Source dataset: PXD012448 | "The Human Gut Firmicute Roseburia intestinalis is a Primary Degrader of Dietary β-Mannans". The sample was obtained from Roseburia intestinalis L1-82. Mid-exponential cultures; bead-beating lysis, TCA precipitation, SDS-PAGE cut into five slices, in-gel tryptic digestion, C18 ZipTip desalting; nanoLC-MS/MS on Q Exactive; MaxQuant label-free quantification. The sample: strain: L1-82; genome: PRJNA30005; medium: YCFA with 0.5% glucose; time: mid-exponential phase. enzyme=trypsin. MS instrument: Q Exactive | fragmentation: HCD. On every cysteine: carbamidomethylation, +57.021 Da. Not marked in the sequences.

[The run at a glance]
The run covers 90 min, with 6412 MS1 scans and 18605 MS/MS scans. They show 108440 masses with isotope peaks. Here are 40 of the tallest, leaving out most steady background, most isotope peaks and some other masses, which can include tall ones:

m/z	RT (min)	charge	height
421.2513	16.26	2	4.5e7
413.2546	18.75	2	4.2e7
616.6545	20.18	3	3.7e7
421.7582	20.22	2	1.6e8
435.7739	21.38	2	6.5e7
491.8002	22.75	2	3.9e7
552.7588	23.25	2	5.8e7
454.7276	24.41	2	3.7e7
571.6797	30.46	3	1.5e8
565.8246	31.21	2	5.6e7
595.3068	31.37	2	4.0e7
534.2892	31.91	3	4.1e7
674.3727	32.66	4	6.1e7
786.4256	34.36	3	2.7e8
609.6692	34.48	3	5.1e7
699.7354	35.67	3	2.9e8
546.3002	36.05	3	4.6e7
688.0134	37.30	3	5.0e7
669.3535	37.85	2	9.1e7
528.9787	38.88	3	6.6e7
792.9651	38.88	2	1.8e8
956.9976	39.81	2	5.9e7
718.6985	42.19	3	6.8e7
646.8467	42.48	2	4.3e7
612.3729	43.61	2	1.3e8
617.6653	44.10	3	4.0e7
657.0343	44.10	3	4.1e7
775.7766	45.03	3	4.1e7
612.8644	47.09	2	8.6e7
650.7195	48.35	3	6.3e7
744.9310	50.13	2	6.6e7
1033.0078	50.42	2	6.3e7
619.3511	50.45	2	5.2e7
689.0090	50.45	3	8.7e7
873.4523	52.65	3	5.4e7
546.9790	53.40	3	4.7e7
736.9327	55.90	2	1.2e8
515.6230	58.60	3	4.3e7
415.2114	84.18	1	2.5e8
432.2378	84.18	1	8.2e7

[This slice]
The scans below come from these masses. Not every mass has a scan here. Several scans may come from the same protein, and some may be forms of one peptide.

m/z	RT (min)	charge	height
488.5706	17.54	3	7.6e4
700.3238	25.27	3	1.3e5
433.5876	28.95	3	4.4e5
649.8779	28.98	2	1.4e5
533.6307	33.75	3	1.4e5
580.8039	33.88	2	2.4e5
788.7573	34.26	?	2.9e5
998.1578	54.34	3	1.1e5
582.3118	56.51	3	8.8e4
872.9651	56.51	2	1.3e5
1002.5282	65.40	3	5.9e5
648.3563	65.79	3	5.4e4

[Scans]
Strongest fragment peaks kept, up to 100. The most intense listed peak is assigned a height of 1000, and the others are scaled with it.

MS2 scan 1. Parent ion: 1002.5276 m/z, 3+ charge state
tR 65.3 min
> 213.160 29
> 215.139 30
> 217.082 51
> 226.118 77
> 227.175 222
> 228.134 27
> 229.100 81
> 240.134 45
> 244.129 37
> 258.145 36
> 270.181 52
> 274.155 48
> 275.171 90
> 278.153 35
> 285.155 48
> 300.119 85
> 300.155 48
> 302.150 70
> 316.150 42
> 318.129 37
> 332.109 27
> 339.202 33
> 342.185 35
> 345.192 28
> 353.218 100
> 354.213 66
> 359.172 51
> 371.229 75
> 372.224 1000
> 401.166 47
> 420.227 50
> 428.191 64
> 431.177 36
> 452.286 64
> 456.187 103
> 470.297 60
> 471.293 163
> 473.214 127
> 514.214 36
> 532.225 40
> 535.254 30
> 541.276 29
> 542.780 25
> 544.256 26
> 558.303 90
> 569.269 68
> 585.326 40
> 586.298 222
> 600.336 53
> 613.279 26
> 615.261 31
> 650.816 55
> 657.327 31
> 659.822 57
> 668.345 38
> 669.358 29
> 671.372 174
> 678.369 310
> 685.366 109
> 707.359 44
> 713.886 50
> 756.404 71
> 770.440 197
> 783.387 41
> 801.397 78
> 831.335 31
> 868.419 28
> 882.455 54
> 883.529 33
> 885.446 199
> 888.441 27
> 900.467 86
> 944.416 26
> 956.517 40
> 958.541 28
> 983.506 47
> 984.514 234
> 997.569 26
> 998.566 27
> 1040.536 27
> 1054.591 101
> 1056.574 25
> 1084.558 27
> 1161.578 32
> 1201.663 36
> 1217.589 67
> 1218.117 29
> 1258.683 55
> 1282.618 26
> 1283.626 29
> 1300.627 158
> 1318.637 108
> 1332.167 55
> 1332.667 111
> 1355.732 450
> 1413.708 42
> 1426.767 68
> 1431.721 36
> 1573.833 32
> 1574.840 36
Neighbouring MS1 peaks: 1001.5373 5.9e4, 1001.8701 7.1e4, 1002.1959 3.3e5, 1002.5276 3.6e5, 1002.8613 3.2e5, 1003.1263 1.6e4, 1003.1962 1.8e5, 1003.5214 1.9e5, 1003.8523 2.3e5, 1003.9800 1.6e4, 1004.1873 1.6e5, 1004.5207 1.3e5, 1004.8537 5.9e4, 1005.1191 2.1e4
Sequences that fit:
* LGVTVDTDVTTDTLFAPGFGNIVAEVPAGK at M+1, very strong
From: Phosphoribosylformylglycinamidine synthase (ROSINTL182_08040, C7GDN9)
Peak annotations: 275.171 y3, 372.224 y4, 471.293 y5, 600.336 y6, 671.372 y7, 770.440 y8, 883.529 y9, 997.569 y10, 1054.591 y11, 1201.663 y12, 1258.683 y13, 1355.732 y14, 678.369 y14(2+), 1426.767 y15, 713.886 y15(2+), 1573.833 y16, 270.181 b3, 371.229 b4, 470.297 b5, 585.326 b6, 801.397 b8, 900.467 b9, 1217.589 b12, 1318.637 b13, 1431.721 b14, 258.145 y3-17, 354.213 y4-18, 669.358 y14-18(2+), 353.218 b4-18, 452.286 b5-18, 783.387 b8-18, 882.455 b9-18, 983.506 b10-18, 1084.558 b11-18, 1300.627 b13-18, 1413.708 b14-18, 213.160 internal IV, 215.139 internal TL, 217.082 internal DT, 226.118 internal APG, 228.134 internal NI, 285.155 internal GNI, 300.119 internal TTD-18, 300.155 internal VAE, 302.150 internal PGF, 316.150 internal TVD, 318.129 internal TTD, 332.109 internal DTD, 359.172 internal PGFG, 431.177 internal VDTD, 473.214 internal PGFGN, 586.298 internal PGFGNI, 984.514 b10-18 M+1, 998.566 y10 M+1, 1574.840 y16 M+1

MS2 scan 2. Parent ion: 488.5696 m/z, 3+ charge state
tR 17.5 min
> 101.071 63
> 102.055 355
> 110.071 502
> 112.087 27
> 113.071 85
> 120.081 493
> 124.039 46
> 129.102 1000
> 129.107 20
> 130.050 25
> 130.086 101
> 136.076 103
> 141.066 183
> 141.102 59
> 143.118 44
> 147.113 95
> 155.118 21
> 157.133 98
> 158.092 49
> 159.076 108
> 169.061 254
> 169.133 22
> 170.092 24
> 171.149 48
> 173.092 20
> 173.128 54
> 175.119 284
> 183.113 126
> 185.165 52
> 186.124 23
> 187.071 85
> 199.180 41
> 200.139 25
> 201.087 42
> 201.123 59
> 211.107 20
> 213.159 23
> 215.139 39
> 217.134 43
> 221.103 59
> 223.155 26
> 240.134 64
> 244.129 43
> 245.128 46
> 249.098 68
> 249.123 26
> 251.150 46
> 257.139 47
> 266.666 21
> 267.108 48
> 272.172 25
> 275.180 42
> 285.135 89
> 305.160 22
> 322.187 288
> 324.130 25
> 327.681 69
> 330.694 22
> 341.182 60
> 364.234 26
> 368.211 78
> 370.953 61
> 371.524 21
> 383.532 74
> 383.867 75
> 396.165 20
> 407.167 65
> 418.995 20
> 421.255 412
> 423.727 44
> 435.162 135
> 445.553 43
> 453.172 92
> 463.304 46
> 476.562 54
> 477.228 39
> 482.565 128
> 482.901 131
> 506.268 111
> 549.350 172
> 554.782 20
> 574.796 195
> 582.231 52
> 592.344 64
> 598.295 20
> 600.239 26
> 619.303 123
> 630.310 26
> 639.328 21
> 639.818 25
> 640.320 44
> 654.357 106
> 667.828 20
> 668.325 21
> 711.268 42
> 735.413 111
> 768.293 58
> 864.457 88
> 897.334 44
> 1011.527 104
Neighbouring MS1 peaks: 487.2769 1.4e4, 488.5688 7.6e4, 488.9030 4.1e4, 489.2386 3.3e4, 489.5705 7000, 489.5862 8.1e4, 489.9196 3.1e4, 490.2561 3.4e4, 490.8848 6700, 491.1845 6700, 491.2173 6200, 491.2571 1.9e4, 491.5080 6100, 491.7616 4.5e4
Sequences that fit: unassigned

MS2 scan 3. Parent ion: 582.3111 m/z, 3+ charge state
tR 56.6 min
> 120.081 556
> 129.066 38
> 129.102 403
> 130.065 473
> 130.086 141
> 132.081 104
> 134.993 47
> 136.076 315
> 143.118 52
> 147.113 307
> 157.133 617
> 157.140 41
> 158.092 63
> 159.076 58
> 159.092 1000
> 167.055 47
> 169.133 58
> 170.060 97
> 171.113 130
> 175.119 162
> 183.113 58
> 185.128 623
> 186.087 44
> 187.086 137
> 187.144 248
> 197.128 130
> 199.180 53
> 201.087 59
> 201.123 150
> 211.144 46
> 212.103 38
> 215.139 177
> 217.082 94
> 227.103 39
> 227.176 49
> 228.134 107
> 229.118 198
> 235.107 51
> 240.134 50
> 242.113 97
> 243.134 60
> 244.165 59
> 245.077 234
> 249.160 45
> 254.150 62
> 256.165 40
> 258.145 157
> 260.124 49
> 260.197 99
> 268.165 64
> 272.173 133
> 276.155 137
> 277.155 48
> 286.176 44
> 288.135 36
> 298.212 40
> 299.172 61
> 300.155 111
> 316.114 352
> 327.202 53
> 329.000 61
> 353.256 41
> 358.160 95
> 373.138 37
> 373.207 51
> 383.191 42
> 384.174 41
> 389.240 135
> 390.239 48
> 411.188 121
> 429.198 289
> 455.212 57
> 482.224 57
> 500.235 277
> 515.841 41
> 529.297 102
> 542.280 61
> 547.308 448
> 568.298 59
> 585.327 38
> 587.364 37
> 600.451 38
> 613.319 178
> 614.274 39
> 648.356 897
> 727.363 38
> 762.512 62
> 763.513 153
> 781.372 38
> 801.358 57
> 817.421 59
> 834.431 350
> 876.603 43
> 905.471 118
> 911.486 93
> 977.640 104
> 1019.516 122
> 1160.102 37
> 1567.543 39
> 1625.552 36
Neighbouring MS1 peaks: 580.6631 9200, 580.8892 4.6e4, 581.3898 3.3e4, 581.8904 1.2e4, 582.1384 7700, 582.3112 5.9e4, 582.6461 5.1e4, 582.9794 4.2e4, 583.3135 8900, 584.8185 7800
Sequences that fit:
* LAIDEALNAWTGTLEK, very strong
From: Phosphoribosylformylglycinamidine synthase (ROSINTL182_08040, C7GDN9)
Peak annotations: 147.113 y1, 276.155 y2, 389.240 y3, 547.308 y5, 648.356 y6, 834.431 y7, 905.471 y8, 1019.516 y9, 185.128 b2, 298.212 b3, 542.280 b5, 613.319 b6, 911.486 b9, 129.102 y1-18, 130.086 y1-17, 258.145 y2-18, 529.297 y5-18, 157.133 a2, 585.327 a6, 158.092 internal NA-28, 159.076 internal TG, 186.087 internal NA, 187.144 internal TL-28, 197.128 internal TL-18, 201.087 internal EA, 201.123 internal ID-28, 215.139 internal TL, 217.082 internal DE-28, 228.134 internal LN, 229.118 internal ID, 242.113 internal TGT-18, 243.134 internal LE, 245.077 internal DE, 260.124 internal TGT, 288.135 internal WT, 299.172 internal ALN, 300.155 internal AID, 316.114 internal DEA, 358.160 internal IDE, 373.207 internal TGTL, 429.198 internal AIDE, 159.092 immonium W

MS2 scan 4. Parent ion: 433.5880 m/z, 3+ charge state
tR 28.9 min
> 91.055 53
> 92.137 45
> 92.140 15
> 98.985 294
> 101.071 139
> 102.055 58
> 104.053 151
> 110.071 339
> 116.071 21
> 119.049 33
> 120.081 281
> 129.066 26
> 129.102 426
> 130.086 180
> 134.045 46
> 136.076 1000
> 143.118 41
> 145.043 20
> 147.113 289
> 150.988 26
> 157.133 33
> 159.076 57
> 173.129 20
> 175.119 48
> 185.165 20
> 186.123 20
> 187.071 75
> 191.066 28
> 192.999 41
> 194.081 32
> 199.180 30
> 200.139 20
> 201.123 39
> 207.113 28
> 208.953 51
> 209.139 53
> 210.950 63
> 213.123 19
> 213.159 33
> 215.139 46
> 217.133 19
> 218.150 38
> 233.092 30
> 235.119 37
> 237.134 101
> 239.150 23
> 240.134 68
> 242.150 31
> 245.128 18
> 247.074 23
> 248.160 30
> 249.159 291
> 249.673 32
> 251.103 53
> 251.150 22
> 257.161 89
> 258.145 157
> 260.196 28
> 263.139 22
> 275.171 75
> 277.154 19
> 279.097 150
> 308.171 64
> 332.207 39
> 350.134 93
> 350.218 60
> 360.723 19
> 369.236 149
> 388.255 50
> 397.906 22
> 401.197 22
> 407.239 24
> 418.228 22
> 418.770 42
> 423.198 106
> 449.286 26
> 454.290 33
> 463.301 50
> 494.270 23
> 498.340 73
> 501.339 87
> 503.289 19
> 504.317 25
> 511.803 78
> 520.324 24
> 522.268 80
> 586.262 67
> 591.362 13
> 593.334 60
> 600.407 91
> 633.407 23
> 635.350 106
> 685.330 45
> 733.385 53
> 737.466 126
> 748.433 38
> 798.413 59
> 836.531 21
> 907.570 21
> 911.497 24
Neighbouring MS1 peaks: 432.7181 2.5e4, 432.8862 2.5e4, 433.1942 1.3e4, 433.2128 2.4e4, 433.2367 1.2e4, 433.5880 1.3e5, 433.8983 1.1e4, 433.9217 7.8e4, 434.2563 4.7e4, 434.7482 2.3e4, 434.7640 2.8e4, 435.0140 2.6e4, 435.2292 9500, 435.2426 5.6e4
Sequences that fit:
* LYDAVHVLIQK, very strong
From: Phosphoribosylformylglycinamidine synthase (ROSINTL182_08040, C7GDN9)
Peak annotations: 147.113 y1, 275.171 y2, 388.255 y3, 501.339 y4, 600.407 y5, 737.466 y6, 369.236 y6(2+), 836.531 y7, 418.770 y7(2+), 907.570 y8, 454.290 y8(2+), 511.803 y9(2+), 593.334 y10(2+), 277.154 b2, 798.413 b7, 911.497 b8, 129.102 y1-18, 130.086 y1-17, 257.161 y2-18, 258.145 y2-17, 360.723 y6-17(2+), 503.289 y9-17(2+), 249.159 a2, 159.076 internal DA-28, 185.165 internal VL-28, 187.071 internal DA, 209.139 internal VH-28, 213.159 internal VL, 237.134 internal VH, 242.150 internal IQ, 251.103 internal YD-28, 279.097 internal YD, 308.171 internal AVH, 350.134 internal YDA, 350.218 internal HVL, 407.239 internal AVHV, 423.198 internal DAVH, 449.286 internal VHVL, 463.301 internal HVLI, 101.071 immonium Q, 110.071 immonium H, 136.076 immonium Y

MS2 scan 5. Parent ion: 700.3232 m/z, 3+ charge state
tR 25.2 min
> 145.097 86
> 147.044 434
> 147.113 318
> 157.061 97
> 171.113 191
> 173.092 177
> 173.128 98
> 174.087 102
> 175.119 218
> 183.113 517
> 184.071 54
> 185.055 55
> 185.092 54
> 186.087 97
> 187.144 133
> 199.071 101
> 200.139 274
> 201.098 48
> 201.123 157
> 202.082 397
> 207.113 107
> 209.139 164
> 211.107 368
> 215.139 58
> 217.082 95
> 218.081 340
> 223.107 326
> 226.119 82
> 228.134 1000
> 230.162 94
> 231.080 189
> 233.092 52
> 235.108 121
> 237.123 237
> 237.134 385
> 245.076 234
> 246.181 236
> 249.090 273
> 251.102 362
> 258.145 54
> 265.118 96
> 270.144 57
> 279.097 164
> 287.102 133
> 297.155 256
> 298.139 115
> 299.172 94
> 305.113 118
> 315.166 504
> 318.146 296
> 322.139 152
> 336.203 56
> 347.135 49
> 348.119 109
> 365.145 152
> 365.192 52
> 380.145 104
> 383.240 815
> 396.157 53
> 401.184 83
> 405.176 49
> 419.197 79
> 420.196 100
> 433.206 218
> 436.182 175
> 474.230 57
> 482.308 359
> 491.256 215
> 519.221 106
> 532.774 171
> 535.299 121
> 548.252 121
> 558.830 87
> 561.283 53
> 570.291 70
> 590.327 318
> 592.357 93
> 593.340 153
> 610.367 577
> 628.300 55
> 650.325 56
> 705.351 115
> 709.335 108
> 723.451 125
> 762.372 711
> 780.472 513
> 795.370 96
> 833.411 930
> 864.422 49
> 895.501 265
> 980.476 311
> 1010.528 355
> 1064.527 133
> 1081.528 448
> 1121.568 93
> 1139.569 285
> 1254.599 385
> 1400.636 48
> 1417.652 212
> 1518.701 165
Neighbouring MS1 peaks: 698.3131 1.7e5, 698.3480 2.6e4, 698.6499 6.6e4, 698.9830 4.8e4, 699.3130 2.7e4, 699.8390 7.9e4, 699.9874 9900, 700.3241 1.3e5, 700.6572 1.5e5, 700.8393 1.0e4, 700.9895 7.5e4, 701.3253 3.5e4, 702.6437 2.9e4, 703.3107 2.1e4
Sequences that fit: no reliable match

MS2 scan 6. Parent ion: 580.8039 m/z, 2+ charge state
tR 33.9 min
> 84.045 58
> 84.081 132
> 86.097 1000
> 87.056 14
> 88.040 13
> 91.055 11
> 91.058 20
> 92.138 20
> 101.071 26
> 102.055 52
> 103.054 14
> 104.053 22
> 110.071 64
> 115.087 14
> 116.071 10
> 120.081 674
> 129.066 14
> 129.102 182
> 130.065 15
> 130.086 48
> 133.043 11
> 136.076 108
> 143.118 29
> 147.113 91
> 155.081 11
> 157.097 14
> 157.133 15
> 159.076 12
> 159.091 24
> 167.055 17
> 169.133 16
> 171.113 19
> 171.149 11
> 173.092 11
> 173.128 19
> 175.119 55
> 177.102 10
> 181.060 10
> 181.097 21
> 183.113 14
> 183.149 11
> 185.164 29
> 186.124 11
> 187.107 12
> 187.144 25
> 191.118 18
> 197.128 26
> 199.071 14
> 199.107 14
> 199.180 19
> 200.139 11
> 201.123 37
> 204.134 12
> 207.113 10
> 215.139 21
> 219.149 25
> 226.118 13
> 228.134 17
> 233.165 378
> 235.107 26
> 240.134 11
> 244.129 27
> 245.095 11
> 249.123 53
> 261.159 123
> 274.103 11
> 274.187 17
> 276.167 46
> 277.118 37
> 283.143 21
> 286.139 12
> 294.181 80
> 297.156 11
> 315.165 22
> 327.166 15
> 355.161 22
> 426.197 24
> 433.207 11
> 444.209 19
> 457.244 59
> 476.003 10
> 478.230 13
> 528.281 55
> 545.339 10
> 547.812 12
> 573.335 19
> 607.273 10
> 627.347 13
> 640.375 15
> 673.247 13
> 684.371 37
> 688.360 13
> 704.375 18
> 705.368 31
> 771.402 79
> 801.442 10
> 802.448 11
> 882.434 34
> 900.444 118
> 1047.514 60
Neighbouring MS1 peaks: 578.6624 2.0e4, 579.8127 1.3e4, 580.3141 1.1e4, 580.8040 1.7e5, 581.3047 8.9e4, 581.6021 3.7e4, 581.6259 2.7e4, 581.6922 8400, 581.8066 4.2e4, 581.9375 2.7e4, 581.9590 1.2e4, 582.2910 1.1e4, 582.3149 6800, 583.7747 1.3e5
Sequences that fit:
* IFESGVAYFK, very strong
From: Phosphoribosylformylglycinamidine synthase (ROSINTL182_08040, C7GDN9)
Peak annotations: 147.113 y1, 294.181 y2, 457.244 y3, 528.281 y4, 627.347 y5, 684.371 y6, 771.402 y7, 900.444 y8, 1047.514 y9, 261.159 b2, 129.102 y1-18, 130.086 y1-17, 882.434 y8-18, 233.165 a2, 143.118 internal VA-28, 157.097 internal GV, 171.113 internal VA, 207.113 internal AY-28, 226.118 internal SGV-18, 228.134 internal GVA, 235.107 internal AY, 244.129 internal SGV, 249.123 internal FE-28, 274.103 internal ESG, 277.118 internal FE, 315.165 internal SGVA, 84.045 immonium E-18, 84.081 immonium K-17, 86.097 immonium L/I, 102.055 immonium E, 120.081 immonium F, 136.076 immonium Y

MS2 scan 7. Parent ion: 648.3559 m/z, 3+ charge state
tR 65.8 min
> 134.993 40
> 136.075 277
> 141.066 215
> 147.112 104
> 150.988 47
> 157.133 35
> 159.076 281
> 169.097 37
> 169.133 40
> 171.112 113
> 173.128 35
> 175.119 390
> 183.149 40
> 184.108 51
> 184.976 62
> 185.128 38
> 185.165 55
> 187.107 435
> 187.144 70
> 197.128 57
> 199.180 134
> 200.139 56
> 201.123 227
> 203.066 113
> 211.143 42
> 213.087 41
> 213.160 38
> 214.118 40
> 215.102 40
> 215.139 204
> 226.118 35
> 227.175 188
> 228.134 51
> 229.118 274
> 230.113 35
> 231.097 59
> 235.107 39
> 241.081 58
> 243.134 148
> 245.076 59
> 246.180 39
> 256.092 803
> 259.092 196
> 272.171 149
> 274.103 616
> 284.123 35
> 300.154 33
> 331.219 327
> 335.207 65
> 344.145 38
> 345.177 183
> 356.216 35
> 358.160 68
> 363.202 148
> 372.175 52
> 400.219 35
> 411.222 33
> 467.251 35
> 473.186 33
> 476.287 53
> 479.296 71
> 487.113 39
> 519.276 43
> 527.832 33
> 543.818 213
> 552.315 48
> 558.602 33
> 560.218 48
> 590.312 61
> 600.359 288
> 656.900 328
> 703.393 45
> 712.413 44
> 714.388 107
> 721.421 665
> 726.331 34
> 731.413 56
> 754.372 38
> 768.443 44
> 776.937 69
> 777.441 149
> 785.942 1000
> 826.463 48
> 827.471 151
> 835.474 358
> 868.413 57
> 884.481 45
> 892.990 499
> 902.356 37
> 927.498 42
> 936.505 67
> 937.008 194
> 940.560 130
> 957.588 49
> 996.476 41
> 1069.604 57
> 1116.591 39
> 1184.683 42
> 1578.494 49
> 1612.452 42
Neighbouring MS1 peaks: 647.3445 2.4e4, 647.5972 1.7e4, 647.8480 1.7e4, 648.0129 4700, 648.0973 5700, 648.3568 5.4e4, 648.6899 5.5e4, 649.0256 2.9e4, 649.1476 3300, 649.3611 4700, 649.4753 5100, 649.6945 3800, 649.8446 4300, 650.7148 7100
Sequences that fit:
* ASDVEEILELLGLTERR, very strong
From: ABC transporter, ATP-binding protein (lolD_1, C7GB79)
Peak annotations: 175.119 y1, 331.219 y2, 731.413 y6, 957.588 y8, 479.296 y8(2+), 543.818 y9(2+), 600.359 y10(2+), 656.900 y11(2+), 721.421 y12(2+), 785.942 y13(2+), 835.474 y14(2+), 892.990 y15(2+), 936.505 y16(2+), 159.076 b2, 274.103 b3, 714.388 y6-17, 827.471 y7-17, 940.560 y8-17, 1069.604 y9-17, 712.413 y12-18(2+), 776.937 y13-18(2+), 884.481 y15-17(2+), 927.498 y16-18(2+), 141.066 b2-18, 256.092 b3-18, 726.331 b7-18, 171.112 internal LG, 187.107 internal DV-28, 187.144 internal LT-28, 197.128 internal LT-18, 199.180 internal IL-28, 201.123 internal VE-28, 203.066 internal SD, 213.087 internal TE-18, 215.102 internal DV, 215.139 internal LT, 227.175 internal IL, 229.118 internal VE, 231.097 internal TE, 241.081 internal EE-18, 243.134 internal EI, 259.092 internal EE, 344.145 internal DVE, 356.216 internal EIL, 358.160 internal VEE, 372.175 internal EEI, 473.186 internal DVEE

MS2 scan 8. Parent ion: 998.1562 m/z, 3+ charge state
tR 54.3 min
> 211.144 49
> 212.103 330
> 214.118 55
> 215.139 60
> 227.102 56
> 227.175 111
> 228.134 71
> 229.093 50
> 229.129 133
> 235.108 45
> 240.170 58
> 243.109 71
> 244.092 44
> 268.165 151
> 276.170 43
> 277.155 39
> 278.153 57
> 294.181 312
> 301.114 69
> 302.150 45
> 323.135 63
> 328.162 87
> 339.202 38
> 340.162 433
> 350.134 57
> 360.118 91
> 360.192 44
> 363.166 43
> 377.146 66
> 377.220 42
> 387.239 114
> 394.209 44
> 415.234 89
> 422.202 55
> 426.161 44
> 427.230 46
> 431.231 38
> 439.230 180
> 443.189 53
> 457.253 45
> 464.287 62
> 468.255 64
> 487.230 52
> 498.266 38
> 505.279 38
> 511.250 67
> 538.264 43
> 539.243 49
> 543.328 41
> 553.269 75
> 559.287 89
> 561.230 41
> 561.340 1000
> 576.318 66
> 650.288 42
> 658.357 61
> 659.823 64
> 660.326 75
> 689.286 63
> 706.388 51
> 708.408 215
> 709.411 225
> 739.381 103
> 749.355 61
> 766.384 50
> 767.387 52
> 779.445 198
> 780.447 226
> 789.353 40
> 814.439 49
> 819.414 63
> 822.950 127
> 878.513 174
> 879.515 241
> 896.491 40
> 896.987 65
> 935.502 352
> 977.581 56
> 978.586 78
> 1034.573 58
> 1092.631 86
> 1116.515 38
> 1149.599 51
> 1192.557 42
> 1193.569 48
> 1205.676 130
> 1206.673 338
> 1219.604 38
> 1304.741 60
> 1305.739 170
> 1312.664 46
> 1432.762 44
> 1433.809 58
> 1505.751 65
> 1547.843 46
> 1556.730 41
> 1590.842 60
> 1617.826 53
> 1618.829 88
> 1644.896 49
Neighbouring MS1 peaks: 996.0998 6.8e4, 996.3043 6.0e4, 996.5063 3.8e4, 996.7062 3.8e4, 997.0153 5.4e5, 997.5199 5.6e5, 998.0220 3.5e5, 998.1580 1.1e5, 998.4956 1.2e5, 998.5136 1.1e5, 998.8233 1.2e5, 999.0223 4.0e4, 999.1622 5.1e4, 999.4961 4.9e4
Sequences that fit:
* AAGNELLYFTIDKDEYDVPVYAQVMK, strong
From: Phosphoribosylformylglycinamidine synthase (ROSINTL182_08040, C7GDN9)
Peak annotations: 278.153 y2, 377.220 y3, 505.279 y4, 576.318 y5, 739.381 y6, 935.502 y8, 468.255 y8(2+), 1034.573 y9, 1149.599 y10, 1312.664 y11, 1556.730 y13, 443.189 b5, 360.192 y3-17, 559.287 y5-17, 426.161 b5-17, 538.264 b6-18, 539.243 b6-17, 767.387 b14-18(2+)
Apparently also in the isolation window: SDFPNQVNNVVAFPGIFK (2+), giving 294.181 y2, 350.134 b3, 464.287 y4, 561.230 b5, 561.340 y5, 689.286 b6, 708.408 y6, 779.445 y7, 878.513 y8, 977.581 y9, 1205.676 y11, 1304.741 y12

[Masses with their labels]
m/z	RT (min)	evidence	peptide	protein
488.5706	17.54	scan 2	unknown	-
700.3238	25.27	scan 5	unknown	-
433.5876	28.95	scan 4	LYDAVHVLIQK	Phosphoribosylformylglycinamidine synthase (C7GDN9)
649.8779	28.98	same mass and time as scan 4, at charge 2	LYDAVHVLIQK	Phosphoribosylformylglycinamidine synthase (C7GDN9)
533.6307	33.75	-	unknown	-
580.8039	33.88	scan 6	IFESGVAYFK	Phosphoribosylformylglycinamidine synthase (C7GDN9)
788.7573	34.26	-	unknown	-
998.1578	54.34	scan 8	AAGNELLYFTIDKDEYDVPVYAQVMK	Phosphoribosylformylglycinamidine synthase (C7GDN9)
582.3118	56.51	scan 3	LAIDEALNAWTGTLEK	Phosphoribosylformylglycinamidine synthase (C7GDN9)
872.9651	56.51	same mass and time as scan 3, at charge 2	LAIDEALNAWTGTLEK	Phosphoribosylformylglycinamidine synthase (C7GDN9)
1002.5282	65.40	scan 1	LGVTVDTDVTTDTLFAPGFGNIVAEVPAGK at M+1	Phosphoribosylformylglycinamidine synthase (C7GDN9)
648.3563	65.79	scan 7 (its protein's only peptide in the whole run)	ASDVEEILELLGLTERR	ABC transporter, ATP-binding protein (C7GB79) (rests on one peptide)

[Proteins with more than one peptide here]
- Scans 1, 3, 4, 6 and 8: 5 peptides of Phosphoribosylformylglycinamidine synthase (ROSINTL182_08040, C7GDN9). These scans cover residues 837-873, 900-929, 965-980 and 1267-1276 of its 1276 residues.